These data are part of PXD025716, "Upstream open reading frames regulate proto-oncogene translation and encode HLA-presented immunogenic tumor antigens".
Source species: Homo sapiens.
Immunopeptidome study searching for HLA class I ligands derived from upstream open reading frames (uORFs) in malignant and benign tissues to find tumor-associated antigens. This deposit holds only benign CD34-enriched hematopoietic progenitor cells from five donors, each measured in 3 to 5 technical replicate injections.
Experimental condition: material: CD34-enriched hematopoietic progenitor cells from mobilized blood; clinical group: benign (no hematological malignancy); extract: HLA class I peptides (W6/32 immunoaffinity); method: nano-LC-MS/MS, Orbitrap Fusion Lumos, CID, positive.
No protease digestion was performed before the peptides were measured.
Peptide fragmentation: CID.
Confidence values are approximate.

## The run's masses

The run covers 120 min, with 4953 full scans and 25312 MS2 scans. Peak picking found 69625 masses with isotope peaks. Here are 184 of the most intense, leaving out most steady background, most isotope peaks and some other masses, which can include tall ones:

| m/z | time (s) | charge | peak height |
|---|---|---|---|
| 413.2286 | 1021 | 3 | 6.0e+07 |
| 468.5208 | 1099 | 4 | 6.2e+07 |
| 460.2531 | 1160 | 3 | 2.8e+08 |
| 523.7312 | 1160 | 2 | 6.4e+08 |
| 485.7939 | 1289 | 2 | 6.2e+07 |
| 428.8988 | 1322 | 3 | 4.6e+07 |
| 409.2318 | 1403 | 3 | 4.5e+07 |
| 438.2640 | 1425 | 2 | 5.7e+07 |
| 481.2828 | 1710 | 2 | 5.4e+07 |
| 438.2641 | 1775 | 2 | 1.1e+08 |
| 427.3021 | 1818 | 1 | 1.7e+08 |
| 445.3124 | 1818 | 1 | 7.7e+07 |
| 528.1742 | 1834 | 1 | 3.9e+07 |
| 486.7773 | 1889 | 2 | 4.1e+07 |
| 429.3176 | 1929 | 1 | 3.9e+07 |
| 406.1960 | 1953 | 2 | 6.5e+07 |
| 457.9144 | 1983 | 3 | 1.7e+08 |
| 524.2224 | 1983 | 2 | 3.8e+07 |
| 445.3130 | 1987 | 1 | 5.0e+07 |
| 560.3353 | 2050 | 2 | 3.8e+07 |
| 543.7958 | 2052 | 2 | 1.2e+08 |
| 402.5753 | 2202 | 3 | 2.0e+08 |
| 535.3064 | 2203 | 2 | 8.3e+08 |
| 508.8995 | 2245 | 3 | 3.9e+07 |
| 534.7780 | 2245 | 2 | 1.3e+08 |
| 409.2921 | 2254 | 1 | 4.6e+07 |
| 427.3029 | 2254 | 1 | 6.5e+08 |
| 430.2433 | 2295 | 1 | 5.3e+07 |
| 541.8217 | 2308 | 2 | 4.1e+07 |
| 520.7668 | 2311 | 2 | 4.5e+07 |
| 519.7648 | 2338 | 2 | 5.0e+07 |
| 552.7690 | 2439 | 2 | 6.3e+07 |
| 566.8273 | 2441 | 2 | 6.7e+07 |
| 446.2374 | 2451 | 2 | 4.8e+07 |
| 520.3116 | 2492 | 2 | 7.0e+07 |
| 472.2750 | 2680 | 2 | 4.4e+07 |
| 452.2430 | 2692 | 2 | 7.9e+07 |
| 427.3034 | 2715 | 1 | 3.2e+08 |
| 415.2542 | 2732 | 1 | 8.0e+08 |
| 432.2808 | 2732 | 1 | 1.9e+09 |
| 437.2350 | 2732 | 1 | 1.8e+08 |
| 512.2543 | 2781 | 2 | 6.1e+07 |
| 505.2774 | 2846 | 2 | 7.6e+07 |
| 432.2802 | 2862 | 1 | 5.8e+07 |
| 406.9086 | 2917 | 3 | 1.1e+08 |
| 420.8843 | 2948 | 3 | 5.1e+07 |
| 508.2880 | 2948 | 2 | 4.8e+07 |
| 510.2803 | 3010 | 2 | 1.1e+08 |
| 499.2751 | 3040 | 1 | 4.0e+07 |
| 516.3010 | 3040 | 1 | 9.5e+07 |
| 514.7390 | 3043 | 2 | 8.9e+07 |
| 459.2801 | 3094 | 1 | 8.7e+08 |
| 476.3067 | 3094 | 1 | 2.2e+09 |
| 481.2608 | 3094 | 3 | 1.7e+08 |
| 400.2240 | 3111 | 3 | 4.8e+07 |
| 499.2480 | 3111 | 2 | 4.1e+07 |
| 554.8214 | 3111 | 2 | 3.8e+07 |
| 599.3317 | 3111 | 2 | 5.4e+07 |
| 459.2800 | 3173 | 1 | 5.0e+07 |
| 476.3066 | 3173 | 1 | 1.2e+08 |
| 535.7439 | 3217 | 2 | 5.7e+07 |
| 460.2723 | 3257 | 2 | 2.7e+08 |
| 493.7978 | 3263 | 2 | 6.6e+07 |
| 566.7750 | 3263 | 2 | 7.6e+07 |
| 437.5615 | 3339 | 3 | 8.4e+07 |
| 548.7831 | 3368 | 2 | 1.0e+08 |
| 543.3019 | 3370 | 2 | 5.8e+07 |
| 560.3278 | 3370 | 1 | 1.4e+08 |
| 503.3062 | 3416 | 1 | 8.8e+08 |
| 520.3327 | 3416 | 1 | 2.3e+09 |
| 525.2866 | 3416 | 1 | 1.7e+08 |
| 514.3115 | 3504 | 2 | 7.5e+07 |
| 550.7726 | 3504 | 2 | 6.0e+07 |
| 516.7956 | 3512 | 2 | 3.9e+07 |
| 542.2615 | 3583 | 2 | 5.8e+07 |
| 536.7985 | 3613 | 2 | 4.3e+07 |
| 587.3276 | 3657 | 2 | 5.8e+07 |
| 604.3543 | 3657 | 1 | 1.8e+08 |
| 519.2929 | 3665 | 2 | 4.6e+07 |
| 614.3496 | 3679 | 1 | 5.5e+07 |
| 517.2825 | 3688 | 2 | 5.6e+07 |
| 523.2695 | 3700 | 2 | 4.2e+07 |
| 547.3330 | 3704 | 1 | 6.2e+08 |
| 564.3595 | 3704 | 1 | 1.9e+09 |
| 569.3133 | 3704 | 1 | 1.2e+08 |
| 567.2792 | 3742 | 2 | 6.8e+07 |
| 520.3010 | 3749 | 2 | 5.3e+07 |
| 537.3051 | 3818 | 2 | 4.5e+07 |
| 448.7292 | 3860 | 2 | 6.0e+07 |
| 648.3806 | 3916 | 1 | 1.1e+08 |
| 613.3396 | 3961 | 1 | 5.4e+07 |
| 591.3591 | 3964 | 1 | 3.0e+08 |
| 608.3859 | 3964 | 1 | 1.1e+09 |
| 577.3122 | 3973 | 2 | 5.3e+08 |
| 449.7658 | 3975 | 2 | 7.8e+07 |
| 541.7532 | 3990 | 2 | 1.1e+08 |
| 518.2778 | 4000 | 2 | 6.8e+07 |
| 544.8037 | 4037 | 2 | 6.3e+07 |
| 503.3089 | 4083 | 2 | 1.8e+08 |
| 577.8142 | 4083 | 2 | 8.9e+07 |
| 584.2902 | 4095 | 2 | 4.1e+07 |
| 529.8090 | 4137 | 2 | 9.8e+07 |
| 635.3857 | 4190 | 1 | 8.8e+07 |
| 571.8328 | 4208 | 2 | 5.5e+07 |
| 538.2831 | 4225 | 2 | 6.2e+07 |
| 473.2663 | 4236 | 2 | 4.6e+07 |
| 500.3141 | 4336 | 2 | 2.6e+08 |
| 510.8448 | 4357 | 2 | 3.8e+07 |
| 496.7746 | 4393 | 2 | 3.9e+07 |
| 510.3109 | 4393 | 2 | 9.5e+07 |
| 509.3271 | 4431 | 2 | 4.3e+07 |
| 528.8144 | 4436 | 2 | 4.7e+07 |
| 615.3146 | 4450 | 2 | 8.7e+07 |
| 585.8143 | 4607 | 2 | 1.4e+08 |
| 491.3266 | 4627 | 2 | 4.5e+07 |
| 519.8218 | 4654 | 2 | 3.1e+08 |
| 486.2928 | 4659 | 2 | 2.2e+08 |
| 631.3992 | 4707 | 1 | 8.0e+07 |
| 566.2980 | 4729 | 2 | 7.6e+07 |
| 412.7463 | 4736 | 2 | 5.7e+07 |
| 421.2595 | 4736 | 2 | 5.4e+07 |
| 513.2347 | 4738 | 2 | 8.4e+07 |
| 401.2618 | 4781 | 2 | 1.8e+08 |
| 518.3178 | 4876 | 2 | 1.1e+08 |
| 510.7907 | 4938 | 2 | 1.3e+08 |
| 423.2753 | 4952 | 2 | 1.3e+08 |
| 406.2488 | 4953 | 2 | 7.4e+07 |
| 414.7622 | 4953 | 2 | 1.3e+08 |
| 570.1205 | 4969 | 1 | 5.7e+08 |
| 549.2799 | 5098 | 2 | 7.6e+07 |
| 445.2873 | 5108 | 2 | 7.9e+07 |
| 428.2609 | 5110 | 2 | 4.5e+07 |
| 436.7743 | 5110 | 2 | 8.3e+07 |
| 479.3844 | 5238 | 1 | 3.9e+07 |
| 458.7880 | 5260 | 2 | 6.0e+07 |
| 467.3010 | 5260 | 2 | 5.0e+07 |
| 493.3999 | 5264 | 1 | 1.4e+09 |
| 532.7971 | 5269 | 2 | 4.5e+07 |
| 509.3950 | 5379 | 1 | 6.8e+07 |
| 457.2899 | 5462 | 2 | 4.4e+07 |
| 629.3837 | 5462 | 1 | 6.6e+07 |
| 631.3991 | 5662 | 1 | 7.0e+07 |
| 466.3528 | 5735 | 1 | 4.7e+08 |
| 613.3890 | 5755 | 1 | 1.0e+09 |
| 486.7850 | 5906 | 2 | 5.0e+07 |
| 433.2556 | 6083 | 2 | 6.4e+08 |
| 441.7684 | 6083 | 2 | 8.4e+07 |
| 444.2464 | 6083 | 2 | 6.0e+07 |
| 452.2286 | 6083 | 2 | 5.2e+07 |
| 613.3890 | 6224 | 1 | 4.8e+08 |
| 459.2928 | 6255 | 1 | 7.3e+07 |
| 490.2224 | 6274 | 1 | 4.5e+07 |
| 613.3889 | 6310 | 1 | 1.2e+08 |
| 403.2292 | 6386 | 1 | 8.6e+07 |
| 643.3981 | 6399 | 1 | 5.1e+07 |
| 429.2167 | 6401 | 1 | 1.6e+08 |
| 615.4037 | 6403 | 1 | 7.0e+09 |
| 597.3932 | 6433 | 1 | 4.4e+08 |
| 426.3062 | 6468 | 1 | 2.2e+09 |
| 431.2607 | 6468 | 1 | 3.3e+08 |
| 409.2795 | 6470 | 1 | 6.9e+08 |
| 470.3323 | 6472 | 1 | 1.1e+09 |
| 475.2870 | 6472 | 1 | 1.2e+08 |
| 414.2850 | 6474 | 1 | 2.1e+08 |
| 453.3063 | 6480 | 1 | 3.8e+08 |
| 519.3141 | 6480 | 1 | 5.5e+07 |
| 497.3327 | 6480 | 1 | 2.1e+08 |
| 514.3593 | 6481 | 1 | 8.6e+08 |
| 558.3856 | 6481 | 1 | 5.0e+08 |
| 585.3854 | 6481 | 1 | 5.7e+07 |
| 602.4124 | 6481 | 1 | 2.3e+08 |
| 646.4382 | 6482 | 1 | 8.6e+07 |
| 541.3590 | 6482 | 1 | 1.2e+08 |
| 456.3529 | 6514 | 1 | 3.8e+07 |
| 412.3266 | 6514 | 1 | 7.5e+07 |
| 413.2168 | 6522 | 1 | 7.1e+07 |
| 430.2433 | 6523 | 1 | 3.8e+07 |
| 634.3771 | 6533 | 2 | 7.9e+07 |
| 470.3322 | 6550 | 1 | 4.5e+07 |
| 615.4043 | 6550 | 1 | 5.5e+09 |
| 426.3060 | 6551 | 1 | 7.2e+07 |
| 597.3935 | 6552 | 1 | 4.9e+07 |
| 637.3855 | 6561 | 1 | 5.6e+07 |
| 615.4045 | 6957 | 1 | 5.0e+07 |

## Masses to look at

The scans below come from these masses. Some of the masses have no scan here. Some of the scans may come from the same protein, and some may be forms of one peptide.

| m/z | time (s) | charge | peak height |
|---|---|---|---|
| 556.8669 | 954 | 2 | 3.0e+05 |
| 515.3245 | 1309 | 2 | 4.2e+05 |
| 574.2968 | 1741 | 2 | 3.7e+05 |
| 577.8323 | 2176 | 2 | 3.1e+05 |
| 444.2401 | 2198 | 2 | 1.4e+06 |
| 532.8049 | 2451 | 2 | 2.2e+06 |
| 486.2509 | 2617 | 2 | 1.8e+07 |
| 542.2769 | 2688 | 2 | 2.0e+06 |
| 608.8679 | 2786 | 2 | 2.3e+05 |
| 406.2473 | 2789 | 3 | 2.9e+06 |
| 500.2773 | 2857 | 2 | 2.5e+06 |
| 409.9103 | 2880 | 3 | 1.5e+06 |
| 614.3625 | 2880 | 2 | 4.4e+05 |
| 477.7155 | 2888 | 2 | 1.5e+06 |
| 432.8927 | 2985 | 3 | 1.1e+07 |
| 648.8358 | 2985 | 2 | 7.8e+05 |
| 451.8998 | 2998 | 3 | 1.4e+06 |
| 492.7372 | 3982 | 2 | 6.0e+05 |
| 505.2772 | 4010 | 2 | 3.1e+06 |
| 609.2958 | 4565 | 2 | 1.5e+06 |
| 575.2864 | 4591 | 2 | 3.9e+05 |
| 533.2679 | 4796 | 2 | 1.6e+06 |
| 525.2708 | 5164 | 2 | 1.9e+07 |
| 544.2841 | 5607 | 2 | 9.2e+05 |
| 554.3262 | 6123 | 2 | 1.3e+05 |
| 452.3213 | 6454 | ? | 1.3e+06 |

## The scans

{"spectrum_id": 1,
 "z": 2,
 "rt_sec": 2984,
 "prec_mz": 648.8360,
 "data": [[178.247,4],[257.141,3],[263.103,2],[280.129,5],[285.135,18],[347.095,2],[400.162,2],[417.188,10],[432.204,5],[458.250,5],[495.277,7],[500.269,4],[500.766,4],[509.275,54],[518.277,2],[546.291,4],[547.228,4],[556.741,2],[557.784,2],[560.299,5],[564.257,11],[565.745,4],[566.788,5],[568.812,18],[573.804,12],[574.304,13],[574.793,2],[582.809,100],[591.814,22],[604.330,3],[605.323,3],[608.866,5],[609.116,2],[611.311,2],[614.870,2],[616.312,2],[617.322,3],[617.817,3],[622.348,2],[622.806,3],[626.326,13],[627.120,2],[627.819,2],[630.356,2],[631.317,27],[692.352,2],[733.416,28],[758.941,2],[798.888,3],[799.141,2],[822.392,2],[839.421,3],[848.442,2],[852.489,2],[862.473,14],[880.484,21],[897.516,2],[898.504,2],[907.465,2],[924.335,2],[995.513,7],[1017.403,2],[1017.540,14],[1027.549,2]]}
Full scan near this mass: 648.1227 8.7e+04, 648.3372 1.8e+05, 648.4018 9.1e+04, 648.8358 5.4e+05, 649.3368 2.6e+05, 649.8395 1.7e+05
Peak identities: internal FH-28 at 257.141, y2-17 at 263.103, y2 at 280.129, internal FH at 285.135, y3-17 at 400.162, y3 at 417.188, internal FHF at 432.204, b4 at 458.250, b8-18(2+) at 500.269, b8-17(2+) at 500.766, b8(2+) at 509.275, y4-17 at 547.228, internal FKFH at 560.299, y4 at 564.257, b9-18(2+) at 573.804, b9-18(2+) isotope at 574.304, b9(2+) at 582.809, b5 at 605.323, y5 at 692.352, b6 at 733.416, y6-17 at 822.392, y6 at 839.421, a7 at 852.489, b7-18 at 862.473, b7 at 880.484, y7 at 995.513, b8 at 1017.540
First choice: GPFRFKFHFN, high, 99%

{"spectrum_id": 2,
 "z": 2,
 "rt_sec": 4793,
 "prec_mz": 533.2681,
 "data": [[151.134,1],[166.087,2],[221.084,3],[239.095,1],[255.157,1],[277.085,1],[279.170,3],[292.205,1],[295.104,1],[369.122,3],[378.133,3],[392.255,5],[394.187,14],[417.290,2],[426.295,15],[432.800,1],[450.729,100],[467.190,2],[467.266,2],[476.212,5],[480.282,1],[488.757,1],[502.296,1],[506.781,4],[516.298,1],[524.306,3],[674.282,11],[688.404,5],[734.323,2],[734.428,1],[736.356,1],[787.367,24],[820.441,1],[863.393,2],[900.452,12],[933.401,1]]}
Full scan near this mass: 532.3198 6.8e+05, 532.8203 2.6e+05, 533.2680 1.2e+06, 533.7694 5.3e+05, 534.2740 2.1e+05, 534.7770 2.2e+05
Peak identities: y1 at 166.087, b2 at 277.085, y2 at 279.170, b3 at 378.133, y3 at 392.255, b6 at 674.282, y6 at 688.404, b7 at 787.367, b8 at 900.452
First choice: M(ox)ETPAQLLF, high, 99%

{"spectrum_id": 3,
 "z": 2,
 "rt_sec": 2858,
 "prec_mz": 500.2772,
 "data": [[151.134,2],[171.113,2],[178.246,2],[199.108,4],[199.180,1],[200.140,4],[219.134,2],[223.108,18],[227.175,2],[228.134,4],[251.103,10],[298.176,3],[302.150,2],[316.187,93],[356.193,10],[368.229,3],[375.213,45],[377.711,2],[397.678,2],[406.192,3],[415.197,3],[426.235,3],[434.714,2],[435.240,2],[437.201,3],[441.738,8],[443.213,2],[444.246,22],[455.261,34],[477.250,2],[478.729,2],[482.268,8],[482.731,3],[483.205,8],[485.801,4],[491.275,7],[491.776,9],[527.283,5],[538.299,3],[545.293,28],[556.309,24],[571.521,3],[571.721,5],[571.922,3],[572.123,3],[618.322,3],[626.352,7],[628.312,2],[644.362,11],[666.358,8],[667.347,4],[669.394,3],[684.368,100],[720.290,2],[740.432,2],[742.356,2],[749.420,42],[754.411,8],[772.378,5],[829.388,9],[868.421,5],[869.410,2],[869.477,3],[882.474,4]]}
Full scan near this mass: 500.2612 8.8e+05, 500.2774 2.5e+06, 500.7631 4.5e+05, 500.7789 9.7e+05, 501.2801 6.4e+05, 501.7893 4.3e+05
Peak identities: internal PT-28 at 171.113, internal PT at 199.108, a2 at 200.140, y2 at 219.134, b2 at 228.134, y3-18 at 298.176, y3 at 316.187, b3 at 356.193, y4-18 at 426.235, y4 at 444.246, b4 at 455.261, prec-18(2+) at 491.275, y5-18 at 527.283, b5-18 at 538.299, y5 at 545.293, b5 at 556.309, y6-18 at 626.352, y6 at 644.362, b6-18 at 666.358, b6-17 at 667.347, b6 at 684.368, y7-18 at 754.411, b8 at 882.474
First choice: NLQVTQPTV, high, 99%

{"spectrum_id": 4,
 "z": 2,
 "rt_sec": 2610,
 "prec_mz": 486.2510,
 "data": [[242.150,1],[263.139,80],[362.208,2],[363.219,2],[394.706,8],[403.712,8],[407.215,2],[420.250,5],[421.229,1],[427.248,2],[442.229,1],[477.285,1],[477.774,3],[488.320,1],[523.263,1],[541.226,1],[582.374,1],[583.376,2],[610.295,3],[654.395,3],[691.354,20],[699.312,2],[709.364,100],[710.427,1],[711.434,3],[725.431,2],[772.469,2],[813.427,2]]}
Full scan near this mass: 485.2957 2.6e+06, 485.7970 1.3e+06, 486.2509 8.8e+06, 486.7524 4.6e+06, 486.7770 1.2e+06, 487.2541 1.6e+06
Peak identities: y2 at 263.139, y3 at 362.208, b9-18(2+) at 394.706, b9(2+) at 403.712, y8(2+) at 407.215, b6 at 523.263, b7 at 610.295, b8-18 at 691.354, b8 at 709.364, y8 at 813.427
First choice: SAAGHVSVPF, high, 99%

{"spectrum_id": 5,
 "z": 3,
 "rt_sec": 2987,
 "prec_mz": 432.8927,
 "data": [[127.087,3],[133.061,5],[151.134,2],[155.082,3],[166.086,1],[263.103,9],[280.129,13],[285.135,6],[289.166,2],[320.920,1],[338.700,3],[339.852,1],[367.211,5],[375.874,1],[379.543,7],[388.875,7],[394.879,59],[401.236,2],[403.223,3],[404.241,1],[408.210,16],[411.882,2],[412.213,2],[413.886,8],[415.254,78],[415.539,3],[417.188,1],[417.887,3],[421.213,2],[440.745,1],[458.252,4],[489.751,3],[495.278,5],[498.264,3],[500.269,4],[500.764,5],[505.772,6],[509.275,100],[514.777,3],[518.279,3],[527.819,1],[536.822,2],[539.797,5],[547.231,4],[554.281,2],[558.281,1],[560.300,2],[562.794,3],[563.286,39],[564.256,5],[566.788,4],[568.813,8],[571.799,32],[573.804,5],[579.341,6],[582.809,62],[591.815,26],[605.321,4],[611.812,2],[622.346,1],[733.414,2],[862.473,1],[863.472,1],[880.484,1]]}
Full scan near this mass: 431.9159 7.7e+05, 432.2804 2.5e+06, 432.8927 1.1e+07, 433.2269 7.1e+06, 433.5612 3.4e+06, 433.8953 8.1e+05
The same neutral mass as scan 1, at another charge and at about the same time. The peaks in common include that scan's b5, b6, b7, b8(2+), b9(2+), y2, y3 and y4.
Peak identities: a2 at 127.087, y1 at 133.061, b2 at 155.082, y2-17 at 263.103, y2 at 280.129, internal FH at 285.135, b6(2+) at 367.211, y9(3+) at 413.886, y3 at 417.188, b7(2+) at 440.745, b4 at 458.252, y7-17(2+) at 489.751, y7(2+) at 498.264, b8-18(2+) at 500.269, b8-17(2+) at 500.764, b8(2+) at 509.275, y4-17 at 547.231, internal FKFH at 560.300, y8-17(2+) at 563.286, y4 at 564.256, y8(2+) at 571.799, b9-18(2+) at 573.804, internal FRFK at 579.341, b9(2+) at 582.809, b5 at 605.321, y9-17(2+) at 611.812, b6 at 733.414, b7-18 at 862.473, b7-18 isotope at 863.472, b7 at 880.484
First choice: GPFRFKFHFN, high, 99%

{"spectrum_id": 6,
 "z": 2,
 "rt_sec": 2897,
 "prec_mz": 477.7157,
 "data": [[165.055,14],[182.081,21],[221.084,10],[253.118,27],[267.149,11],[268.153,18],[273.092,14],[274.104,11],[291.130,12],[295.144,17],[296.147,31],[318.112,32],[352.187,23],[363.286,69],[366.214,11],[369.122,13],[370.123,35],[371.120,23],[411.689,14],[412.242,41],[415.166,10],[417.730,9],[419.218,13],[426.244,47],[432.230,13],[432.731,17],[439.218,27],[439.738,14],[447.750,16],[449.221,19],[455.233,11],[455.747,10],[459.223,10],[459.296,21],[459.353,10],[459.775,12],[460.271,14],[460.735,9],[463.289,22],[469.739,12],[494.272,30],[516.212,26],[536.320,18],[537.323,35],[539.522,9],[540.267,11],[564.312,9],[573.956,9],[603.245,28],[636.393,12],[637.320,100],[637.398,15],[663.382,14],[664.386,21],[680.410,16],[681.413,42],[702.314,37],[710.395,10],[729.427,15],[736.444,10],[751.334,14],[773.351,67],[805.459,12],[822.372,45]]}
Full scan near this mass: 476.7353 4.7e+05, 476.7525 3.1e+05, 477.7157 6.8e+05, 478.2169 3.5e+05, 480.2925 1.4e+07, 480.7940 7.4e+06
Peak identities: y1 at 182.081, y2 at 253.118, b3 at 318.112, y3 at 352.187, b4 at 415.166, y4 at 439.218, b5 at 516.212, y5 at 540.267, b6 at 603.245, y6 at 637.320, b7 at 702.314, b8 at 773.351
First choice: GEMPTSVAY, high, 99%

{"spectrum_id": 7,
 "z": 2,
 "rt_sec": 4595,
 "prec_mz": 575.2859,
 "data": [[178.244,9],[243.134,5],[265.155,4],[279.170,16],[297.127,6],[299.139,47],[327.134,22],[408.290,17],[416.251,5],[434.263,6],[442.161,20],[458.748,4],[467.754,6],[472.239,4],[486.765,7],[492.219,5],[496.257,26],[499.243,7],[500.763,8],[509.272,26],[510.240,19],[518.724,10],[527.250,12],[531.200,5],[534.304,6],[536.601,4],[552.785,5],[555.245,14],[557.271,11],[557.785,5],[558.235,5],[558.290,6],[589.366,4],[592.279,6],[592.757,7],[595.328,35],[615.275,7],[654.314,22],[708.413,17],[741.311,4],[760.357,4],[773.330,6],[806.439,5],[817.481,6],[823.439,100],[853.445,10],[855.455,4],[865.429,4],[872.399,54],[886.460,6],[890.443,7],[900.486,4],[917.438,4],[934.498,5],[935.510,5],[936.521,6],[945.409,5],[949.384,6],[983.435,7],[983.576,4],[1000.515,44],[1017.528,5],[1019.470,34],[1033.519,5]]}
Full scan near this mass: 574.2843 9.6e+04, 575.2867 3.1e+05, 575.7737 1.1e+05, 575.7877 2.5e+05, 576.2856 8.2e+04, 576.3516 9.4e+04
Peak identities: y2 at 297.127, a2 at 299.139, b2 at 327.134, b3 at 442.161, y4 at 496.257, b8(2+) at 500.763, a4 at 527.250, b4 at 555.245, y5 at 595.328, b5 at 654.314, y6 at 708.413, y7 at 823.439, b7 at 853.445, b8 at 1000.515
First choice: YYDLVKAFM, high, 99%

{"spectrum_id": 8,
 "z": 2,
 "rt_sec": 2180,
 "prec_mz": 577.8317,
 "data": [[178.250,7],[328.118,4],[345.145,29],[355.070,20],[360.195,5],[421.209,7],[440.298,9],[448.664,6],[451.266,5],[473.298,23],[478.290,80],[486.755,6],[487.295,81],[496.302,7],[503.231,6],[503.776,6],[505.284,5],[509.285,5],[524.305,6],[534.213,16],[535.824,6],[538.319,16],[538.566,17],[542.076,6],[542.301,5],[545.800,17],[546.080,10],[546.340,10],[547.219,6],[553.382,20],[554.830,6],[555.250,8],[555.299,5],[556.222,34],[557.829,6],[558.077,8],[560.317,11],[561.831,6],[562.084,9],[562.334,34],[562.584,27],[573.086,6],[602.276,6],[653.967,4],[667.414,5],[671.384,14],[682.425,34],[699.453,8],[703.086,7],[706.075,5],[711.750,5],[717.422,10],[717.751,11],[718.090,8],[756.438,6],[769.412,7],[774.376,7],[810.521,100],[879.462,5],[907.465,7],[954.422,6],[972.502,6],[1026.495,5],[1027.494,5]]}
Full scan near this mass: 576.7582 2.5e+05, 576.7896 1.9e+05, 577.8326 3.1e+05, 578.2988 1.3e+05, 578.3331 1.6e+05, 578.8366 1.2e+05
Peak identities: y2 at 345.145, internal EKY at 421.209, b4 at 440.298, b8-18(2+) at 478.290, b8(2+) at 487.295, b5 at 553.382, y4 at 602.276, b6 at 682.425, b7 at 810.521
First choice: ARVIIEKYY, high, 99%

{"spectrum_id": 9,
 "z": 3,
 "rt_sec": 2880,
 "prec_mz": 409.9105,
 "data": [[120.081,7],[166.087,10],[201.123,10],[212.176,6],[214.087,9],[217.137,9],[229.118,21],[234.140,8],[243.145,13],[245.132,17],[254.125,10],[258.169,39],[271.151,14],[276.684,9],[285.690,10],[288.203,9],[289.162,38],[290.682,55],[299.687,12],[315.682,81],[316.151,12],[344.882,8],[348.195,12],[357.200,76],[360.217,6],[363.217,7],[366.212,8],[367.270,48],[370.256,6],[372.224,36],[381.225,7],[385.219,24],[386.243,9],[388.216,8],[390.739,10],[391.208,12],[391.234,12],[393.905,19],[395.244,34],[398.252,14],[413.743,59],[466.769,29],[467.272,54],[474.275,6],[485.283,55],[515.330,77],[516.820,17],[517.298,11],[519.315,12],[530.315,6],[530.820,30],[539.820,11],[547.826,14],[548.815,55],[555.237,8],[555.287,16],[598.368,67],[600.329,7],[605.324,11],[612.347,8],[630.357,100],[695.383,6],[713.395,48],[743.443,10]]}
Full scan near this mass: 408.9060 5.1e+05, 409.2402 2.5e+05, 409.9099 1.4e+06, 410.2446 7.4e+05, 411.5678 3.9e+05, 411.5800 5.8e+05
Peak identities: internal LS at 201.123, internal LD at 229.118, b4-18(2+) at 234.140, b4(2+) at 243.145, y4(2+) at 258.169, internal NR at 271.151, y2 at 288.203, b5-18(2+) at 290.682, b5(2+) at 299.687, y5(2+) at 315.682, internal SLD at 316.151, b6-18(2+) at 348.195, b6(2+) at 357.200, y6-18(2+) at 363.217, a3 at 370.256, y6(2+) at 372.224, b3-17 at 381.225, y3-17 at 385.219, b3 at 398.252, b7(2+) at 413.743, b4-18 at 467.272, b4 at 485.283, y4 at 515.330, b9(2+) at 548.815, b5 at 598.368, y5-18 at 612.347, y5 at 630.357, b6-18 at 695.383, b6 at 713.395, y6 at 743.443
First choice: RQLSLDINRL, high, 99%

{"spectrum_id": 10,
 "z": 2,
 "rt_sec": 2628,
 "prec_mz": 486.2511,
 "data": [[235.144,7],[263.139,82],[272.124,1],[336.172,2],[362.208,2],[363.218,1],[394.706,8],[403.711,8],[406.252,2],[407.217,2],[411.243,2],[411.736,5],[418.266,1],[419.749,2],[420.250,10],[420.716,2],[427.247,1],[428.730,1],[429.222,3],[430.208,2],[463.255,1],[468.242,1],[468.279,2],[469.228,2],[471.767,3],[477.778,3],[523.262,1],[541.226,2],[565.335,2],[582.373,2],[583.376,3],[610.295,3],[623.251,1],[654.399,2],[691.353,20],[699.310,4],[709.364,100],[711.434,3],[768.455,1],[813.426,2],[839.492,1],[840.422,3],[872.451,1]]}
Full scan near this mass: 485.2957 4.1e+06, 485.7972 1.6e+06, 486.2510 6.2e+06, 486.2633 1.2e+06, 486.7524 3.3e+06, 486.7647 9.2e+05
The same precursor as scan 4 and at about the same time. Shared peaks include scan 4's b6, b7, b8, b9(2+), y2, y3, y8 and y8(2+).
Peak identities: y2 at 263.139, y3 at 362.208, b9-18(2+) at 394.706, b9(2+) at 403.711, y8(2+) at 407.217, b6 at 523.262, b7 at 610.295, b8-18 at 691.353, b8 at 709.364, y8 at 813.426
First choice: SAAGHVSVPF, high, 99%
Probably co-isolated: VYGSFASKL, charge 2, m/z 486.26; its peaks: y4 at 418.266, y5 at 565.335, b8 at 840.422, y8 at 872.451

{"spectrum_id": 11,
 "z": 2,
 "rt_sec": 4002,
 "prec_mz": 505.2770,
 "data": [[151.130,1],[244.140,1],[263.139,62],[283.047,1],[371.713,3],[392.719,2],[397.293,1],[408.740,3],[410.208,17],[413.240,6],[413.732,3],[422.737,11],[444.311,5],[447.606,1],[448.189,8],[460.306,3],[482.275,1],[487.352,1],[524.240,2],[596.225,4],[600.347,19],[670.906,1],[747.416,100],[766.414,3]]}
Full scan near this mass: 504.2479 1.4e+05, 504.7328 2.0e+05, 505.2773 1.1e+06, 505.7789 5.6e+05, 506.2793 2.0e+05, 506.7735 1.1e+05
Peak identities: b2 at 244.140, y2 at 263.139, y3 at 410.208, b8-18(2+) at 413.732, b8(2+) at 422.737, b6 at 600.347, b7 at 747.416, y7 at 766.414
First choice: SRLGSVFPF, high, 98%

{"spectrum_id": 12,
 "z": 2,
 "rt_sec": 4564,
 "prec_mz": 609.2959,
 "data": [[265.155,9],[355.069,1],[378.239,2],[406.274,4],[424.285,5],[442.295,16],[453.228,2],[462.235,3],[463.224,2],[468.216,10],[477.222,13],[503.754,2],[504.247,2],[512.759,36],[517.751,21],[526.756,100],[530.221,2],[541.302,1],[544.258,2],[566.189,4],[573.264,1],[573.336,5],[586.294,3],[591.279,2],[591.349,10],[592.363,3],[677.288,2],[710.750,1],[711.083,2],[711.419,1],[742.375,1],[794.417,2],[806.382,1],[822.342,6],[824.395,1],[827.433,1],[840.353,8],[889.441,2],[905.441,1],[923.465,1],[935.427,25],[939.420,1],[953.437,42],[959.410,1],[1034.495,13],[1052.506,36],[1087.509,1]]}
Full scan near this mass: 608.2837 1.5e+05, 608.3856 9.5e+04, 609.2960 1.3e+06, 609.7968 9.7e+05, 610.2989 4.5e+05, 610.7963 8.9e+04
Peak identities: y2 at 265.155, y3 at 378.239, b7-18(2+) at 468.216, b7(2+) at 477.222, b8-18(2+) at 517.751, b8(2+) at 526.756, b4 at 530.221, y4 at 541.302, b5 at 677.288, b6-18 at 822.342, b6 at 840.353, b7-18 at 935.427, b7 at 953.437, b8-18 at 1034.495, b8 at 1052.506
First choice: EEDRFYLVF, high, 99%

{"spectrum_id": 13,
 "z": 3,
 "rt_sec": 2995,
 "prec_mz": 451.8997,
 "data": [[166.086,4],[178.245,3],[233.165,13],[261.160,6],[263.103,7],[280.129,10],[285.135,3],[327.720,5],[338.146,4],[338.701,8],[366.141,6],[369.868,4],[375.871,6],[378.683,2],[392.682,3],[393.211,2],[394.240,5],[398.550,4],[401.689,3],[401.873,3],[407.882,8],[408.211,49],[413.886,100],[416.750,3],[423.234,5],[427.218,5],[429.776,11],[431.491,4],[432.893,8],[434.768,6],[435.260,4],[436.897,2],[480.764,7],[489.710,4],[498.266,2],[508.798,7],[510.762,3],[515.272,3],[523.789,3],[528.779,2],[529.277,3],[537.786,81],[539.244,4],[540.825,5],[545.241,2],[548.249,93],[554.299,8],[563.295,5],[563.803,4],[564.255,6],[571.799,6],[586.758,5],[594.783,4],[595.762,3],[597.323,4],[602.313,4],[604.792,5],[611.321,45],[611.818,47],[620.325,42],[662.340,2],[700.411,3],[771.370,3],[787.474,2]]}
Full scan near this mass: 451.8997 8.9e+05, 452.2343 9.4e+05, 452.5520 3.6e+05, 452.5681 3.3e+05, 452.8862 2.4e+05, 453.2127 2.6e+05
Compared with scan 1, the neutral mass is about 57.02 Da heavier. Shared peaks include scan 1's y2 and y4. Shifted by that mass, divided by the ion's charge: that scan's b4 to 515.272 (b5 here), b5 to 662.340 (b6 here), b8(2+) to 537.786 (b9(2+) here), b9(2+) to 611.321 (b10(2+) here).
Peak identities: y2-17 at 263.103, y2 at 280.129, y9(3+) at 413.886, y10(3+) at 432.893, y7(2+) at 498.266, b5 at 515.272, b9-18(2+) at 528.779, b9-17(2+) at 529.277, b9(2+) at 537.786, y4 at 564.255, y8(2+) at 571.799, b10-18(2+) at 602.313, b10(2+) at 611.321, b10(2+) isotope at 611.818, y9(2+) at 620.325, b6 at 662.340
First choice: GGPFRFKFHFN, high, 99%

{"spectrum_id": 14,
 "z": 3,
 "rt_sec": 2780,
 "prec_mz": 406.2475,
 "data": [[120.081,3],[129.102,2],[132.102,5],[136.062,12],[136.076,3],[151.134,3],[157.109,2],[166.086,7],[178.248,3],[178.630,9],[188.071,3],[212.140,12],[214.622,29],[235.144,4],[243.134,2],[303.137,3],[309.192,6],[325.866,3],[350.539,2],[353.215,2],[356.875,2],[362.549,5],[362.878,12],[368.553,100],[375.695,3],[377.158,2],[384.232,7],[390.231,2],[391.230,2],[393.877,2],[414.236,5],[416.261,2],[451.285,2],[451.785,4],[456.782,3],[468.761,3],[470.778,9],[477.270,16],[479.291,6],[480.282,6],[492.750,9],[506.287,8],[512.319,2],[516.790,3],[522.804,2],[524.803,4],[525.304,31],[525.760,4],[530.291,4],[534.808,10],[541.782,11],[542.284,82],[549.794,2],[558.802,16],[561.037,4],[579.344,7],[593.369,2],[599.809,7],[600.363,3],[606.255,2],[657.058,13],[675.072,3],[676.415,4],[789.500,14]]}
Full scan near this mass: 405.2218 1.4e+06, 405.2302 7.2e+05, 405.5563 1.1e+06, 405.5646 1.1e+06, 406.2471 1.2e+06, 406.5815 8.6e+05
Peak identities: imm. F at 120.081, y1 at 132.102, b2(2+) at 157.109, b3(2+) at 214.622, y2-17 at 243.134, b6-17(2+) at 414.236, b7-17(2+) at 470.778, b7(2+) at 479.291, y4-17 at 512.319, b8-17(2+) at 534.808, y6 at 789.500
First choice: RRDFLRLQL, fairly high, 95%

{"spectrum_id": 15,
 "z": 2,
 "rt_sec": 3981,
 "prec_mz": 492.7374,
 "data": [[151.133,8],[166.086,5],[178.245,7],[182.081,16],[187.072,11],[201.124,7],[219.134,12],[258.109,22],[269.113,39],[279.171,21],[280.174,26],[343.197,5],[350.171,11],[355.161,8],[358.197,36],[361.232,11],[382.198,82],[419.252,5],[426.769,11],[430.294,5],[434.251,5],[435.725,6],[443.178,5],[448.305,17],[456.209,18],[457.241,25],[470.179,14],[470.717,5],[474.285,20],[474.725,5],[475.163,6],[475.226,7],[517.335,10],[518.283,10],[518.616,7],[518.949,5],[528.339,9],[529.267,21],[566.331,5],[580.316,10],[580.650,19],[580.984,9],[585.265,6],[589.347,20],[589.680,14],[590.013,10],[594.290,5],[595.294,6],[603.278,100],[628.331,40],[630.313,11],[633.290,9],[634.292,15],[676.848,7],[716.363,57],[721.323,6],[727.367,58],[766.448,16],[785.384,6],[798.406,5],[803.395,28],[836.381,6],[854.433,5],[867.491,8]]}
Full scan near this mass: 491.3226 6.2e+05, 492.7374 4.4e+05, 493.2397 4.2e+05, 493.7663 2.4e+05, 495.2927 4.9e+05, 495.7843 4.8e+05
Peak identities: y1 at 182.081, b2 at 187.072, internal LS at 201.124, b3 at 258.109, y2 at 269.113, b4 at 355.161, y3 at 382.198, b5 at 456.209, y4 at 529.267, b6-18 at 585.265, b6 at 603.278, y5 at 630.313, b7 at 716.363, y6 at 727.367, b8-18 at 785.384, y7 at 798.406, b8 at 803.395
First choice: GEAPTFLSY, high, 99%

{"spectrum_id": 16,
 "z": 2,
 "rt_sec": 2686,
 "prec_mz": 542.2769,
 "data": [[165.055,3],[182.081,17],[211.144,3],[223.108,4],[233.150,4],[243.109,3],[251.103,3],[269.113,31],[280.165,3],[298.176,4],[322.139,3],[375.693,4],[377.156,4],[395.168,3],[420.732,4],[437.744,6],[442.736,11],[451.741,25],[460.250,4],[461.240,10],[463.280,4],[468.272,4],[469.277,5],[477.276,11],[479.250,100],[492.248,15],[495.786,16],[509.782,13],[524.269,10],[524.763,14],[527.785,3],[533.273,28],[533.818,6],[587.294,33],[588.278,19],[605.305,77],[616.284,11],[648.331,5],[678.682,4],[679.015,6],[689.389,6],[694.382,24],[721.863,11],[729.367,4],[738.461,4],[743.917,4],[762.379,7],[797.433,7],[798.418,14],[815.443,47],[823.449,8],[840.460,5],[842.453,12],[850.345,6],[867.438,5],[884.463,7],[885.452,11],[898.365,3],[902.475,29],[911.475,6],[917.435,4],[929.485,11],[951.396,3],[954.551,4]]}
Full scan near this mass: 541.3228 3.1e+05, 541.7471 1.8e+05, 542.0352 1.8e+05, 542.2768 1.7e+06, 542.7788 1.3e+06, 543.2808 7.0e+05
Peak identities: y1 at 182.081, internal PI at 211.144, y2-18 at 251.103, y2 at 269.113, internal PLS-18 at 280.165, internal PLS at 298.176, b3-18 at 377.156, b3 at 395.168, b8-18(2+) at 442.736, b8(2+) at 451.741, y4-18 at 461.240, y4 at 479.250, prec-18(2+) at 533.273, b5-18 at 587.294, b5-17 at 588.278, b5 at 605.305, y6 at 689.389, b7-18 at 797.433, b7-17 at 798.418, b7 at 815.443, b8-18 at 884.463, b8-17 at 885.452, b8 at 902.475
First choice: QEHPIPLSY, high, 99%

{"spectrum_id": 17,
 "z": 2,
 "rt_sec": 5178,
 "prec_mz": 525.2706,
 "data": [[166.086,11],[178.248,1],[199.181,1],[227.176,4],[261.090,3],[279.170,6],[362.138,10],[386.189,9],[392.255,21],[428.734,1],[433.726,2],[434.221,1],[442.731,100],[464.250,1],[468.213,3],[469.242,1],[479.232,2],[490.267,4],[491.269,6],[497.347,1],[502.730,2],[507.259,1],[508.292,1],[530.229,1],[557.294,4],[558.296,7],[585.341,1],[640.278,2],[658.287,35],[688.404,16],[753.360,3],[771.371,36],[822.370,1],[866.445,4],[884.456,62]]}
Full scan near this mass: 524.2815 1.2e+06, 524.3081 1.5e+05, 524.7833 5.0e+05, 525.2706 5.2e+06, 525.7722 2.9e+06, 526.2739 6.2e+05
Relative to scan 2, this peptide measures about 16.00 Da lighter. Recurring here: scan 2's y1, y2, y3 and y6. Moved by the same mass: scan 2's b2 to 261.090, b3 to 362.138, b6 to 658.287, b7 to 771.371, b8 to 884.456.
Peak identities: y1 at 166.086, internal LL-28 at 199.181, internal LL at 227.176, b2 at 261.090, y2 at 279.170, b3 at 362.138, y3 at 392.255, b5 at 530.229, b6-18 at 640.278, b6 at 658.287, y6 at 688.404, b7-18 at 753.360, b7 at 771.371, b8-18 at 866.445, b8 at 884.456
First choice: METPAQLLF, high, 99%

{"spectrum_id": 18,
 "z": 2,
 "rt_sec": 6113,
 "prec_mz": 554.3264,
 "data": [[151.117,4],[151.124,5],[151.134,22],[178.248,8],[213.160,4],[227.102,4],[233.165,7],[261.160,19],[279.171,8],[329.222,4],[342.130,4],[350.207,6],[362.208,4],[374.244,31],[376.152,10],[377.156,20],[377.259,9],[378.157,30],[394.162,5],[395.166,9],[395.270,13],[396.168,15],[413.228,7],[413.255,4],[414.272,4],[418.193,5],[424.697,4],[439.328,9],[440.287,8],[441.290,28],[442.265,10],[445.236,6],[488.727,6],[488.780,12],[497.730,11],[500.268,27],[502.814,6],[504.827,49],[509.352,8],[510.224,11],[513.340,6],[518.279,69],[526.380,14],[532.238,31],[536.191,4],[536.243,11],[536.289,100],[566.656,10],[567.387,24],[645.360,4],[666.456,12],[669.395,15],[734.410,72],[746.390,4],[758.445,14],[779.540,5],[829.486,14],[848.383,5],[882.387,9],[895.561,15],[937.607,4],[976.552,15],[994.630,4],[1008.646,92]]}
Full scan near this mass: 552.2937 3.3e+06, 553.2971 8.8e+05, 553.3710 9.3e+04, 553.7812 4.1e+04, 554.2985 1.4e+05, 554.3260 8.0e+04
Peak identities: a2 at 233.165, b2 at 261.160, y2 at 279.171, y3 at 350.207, b3 at 374.244, b6 at 645.360, y7 at 734.410, b7 at 758.445, b8 at 829.486, b9 at 976.552
First choice: IFIPSSIAFL, high, 99%

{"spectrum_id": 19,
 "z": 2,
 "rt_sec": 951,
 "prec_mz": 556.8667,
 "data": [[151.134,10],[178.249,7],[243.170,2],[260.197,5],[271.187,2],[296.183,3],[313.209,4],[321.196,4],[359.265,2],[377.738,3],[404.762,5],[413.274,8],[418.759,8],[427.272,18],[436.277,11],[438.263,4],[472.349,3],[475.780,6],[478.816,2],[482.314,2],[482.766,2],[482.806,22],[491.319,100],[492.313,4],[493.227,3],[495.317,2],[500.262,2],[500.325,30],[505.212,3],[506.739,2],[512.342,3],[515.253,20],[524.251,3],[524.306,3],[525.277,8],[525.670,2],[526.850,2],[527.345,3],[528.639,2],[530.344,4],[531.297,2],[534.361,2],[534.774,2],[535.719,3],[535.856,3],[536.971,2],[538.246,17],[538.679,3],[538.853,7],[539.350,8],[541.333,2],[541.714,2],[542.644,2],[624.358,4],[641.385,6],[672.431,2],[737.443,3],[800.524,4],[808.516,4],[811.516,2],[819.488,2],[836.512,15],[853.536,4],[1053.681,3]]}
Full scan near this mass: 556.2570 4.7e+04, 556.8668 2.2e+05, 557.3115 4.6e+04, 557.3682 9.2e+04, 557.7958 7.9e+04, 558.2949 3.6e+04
Peak identities: y2-17 at 243.170, y2 at 260.197, b2-17 at 296.183, b2 at 313.209, b5(2+) at 321.196, y3 at 359.265, b6(2+) at 377.738, b7-17(2+) at 418.759, b7(2+) at 427.272, y4 at 472.349, y8(2+) at 478.816, b8-18(2+) at 482.314, b8-17(2+) at 482.806, b8(2+) at 491.319, b4-17 at 495.317, b4 at 512.342, b5-17 at 624.358, b5 at 641.385, y6 at 672.431, b6-17 at 737.443, y7 at 800.524, b7-17 at 836.512, b7 at 853.536
First choice: RRKAELVKL, high, 99%

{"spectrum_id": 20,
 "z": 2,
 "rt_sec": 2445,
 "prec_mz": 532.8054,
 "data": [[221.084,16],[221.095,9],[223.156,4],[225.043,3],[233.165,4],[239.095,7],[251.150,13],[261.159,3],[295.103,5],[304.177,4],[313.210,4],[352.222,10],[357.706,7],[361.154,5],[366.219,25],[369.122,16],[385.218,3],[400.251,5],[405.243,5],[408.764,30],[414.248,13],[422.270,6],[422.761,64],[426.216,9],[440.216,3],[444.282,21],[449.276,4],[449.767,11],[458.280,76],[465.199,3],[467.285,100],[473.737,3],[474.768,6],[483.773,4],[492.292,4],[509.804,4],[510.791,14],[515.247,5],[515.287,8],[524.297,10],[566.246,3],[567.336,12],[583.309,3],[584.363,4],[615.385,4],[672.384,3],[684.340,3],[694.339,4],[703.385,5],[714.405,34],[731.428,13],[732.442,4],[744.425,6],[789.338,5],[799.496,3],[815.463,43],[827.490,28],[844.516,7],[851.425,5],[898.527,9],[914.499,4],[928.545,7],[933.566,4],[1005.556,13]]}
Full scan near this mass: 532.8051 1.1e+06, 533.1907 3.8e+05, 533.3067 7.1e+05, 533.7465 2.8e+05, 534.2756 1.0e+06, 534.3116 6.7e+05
Peak identities: y2 at 221.095, internal FL-28 at 233.165, internal FL at 261.159, b2 at 313.210, b6-17(2+) at 357.706, b6(2+) at 366.219, b7-17(2+) at 414.248, b7(2+) at 422.761, b8-18(2+) at 449.276, b8-17(2+) at 449.767, b8(2+) at 458.280, b4-18 at 467.285, prec-17(2+) at 524.297, b5-17 at 567.336, b5 at 584.363, b6-17 at 714.405, b6 at 731.428, b7-17 at 827.490, b7 at 844.516, b8-17 at 898.527
First choice: RRATVFLAM, high, 99%

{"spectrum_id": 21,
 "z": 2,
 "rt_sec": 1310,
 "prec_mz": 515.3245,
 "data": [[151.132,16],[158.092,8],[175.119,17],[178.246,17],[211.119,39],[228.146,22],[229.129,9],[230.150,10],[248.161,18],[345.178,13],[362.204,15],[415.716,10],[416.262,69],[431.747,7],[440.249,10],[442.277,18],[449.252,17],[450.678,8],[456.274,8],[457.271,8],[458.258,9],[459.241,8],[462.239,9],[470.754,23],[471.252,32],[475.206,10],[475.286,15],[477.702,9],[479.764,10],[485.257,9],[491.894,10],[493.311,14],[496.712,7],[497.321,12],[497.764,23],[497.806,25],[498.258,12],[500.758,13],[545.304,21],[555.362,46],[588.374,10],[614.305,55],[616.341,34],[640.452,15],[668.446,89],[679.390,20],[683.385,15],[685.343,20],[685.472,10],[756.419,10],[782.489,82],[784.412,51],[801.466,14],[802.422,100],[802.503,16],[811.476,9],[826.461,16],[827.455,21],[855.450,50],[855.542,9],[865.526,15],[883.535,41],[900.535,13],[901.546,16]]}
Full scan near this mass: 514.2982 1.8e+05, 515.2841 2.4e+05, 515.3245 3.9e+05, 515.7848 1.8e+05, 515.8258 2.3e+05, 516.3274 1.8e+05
Peak identities: b2-17 at 211.119, b2 at 228.146, y2-18 at 230.150, y2 at 248.161, y3-17 at 345.178, y3 at 362.204, b4 at 442.277, y4-17 at 458.258, y4 at 475.286, b5 at 555.362, y5 at 588.374, a6 at 640.452, b6 at 668.446, b7 at 782.489, y7 at 802.503, a8 at 855.542, b8-18 at 865.526, b8 at 883.535
First choice: ARTILLNTK, high, 99%
Probably co-isolated: ARWAEAVAR, charge 2, m/z 515.28; its peaks: y1 at 175.119, y4 at 416.262, y5 at 545.304, b5 at 614.305, y6 at 616.341, b6 at 685.343, b7 at 784.412, y7 at 802.422, b8 at 855.450

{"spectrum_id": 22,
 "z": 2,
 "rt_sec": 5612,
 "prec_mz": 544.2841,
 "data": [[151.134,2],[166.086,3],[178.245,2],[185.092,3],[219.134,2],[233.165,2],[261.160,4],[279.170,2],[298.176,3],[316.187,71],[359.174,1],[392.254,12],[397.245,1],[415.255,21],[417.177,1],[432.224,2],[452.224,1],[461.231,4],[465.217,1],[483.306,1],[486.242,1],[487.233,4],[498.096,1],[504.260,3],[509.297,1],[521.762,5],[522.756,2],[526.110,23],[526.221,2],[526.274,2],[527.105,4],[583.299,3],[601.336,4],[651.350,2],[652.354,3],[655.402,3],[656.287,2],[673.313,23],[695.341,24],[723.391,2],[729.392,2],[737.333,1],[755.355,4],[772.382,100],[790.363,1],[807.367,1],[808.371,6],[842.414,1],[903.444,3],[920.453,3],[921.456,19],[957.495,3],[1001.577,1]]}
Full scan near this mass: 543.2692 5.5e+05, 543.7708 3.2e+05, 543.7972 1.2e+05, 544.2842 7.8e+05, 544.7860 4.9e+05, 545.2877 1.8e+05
Peak identities: internal PS at 185.092, y2 at 219.134, y3-18 at 298.176, y3 at 316.187, b3 at 359.174, y4-18 at 397.245, y4 at 415.255, b4 at 487.233, y5 at 601.336, b5-17 at 656.287, b5 at 673.313, y6 at 729.392, b6-17 at 755.355, b6 at 772.382
First choice: NLMQWVPSL, high, 99%

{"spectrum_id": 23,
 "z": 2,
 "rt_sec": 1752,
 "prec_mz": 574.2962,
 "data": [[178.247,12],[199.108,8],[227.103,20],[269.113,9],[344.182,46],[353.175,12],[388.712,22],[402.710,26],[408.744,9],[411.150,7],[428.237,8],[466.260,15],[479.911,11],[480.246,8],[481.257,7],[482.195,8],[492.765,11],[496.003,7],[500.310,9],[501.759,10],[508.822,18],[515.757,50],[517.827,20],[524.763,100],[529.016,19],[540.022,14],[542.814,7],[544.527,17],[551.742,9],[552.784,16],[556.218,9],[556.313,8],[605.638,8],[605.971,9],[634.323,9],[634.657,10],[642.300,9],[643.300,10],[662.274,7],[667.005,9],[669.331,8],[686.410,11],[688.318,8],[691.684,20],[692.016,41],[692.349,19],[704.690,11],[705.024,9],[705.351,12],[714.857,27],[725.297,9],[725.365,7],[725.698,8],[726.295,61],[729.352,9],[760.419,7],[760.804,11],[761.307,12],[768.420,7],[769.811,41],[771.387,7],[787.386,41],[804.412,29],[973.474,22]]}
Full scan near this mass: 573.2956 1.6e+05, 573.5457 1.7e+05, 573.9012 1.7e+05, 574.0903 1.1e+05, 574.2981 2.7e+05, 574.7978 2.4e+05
Peak identities: y3 at 344.182, b5(2+) at 353.175, b6(2+) at 402.710, b3 at 428.237, b8(2+) at 515.757, b5-17 at 688.318, b6-17 at 787.386, b6 at 804.412, y8-18 at 973.474
First choice: RRDNYVPEV, high, 98%

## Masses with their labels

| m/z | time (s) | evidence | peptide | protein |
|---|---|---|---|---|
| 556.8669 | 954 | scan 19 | RRKAELVKL | IQGAP1 (or a close relative) |
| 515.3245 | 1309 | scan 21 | ARTILLNTK | IQGAP1 |
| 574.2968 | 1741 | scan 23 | RRDNYVPEV | RPS17 |
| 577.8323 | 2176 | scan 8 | ARVIIEKYY | RPS17 |
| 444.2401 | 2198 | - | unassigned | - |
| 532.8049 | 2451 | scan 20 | RRATVFLAM | DNAJC3 |
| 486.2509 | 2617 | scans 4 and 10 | SAAGHVSVPF | HSD17B11 |
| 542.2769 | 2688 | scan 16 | QEHPIPLSY | NLRP1 |
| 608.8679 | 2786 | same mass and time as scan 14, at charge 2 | RRDFLRLQL | TNIK |
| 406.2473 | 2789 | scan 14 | RRDFLRLQL | TNIK |
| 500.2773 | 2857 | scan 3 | NLQVTQPTV | RPS17 |
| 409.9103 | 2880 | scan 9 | RQLSLDINRL | BRD3 |
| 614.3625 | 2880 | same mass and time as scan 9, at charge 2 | RQLSLDINRL | BRD3 |
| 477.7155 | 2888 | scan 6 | GEMPTSVAY | TNIK (or a close relative) |
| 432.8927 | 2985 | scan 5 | GPFRFKFHFN | DNAJC3 |
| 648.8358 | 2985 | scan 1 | GPFRFKFHFN | DNAJC3 |
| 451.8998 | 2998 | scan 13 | GGPFRFKFHFN | DNAJC3 |
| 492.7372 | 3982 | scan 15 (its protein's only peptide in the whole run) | GEAPTFLSY | TRAV1-2 (rests on one peptide) |
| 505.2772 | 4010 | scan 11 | SRLGSVFPF | DNAJC3 |
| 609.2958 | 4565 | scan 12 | EEDRFYLVF | MKNK2 |
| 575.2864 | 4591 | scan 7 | YYDLVKAFM | SOS1 |
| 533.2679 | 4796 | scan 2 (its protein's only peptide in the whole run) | M(ox)ETPAQLLF | IGKV3D-20 (or a close relative) (rests on one peptide) |
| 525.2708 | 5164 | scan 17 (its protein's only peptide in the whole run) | METPAQLLF | IGKV3D-20 (or a close relative) (rests on one peptide) |
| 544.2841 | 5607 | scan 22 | NLMQWVPSL | NLRP1 |
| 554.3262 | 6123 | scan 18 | IFIPSSIAFL | HSD17B11 |
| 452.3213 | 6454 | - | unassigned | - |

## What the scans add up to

- Scans 1, 5, 11, 13 and 20: 4 peptides of DnaJ homolog subfamily C member 3 (DNAJC3, Q13217). These scans cover residues 9-17, 76-84 and 494-504 of its 504 residues.
- Scans 3, 8 and 23: 3 peptides of Small ribosomal subunit protein eS17 (RPS17, P08708). These scans cover residues 13-21, 80-88 and 116-124 of its 135 residues.
- Scans 4, 10 and 18: 2 peptides of Estradiol 17-beta-dehydrogenase 11 (HSD17B11, Q8NBQ5). These scans cover residues 172-181 and 257-266 of its 300 residues.
- Scans 6 and 14: 2 peptides of TRAF2 and NCK-interacting protein kinase (TNIK, Q9UKE5). These scans cover residues 351-359 and 1280-1288 of its 1360 residues. 1 of the peptides could also come from a close relative.
- Scans 16 and 22: 2 peptides of NACHT, LRR and PYD domains-containing protein 1 (NLRP1, Q9C000). These scans cover residues 611-619 and 699-707 of its 1473 residues.
- Scans 19 and 21: 2 peptides of Ras GTPase-activating-like protein IQGAP1 (IQGAP1, P46940). These scans cover residues 1381-1389 and 1498-1506 of its 1657 residues. 1 of the peptides could also come from a close relative.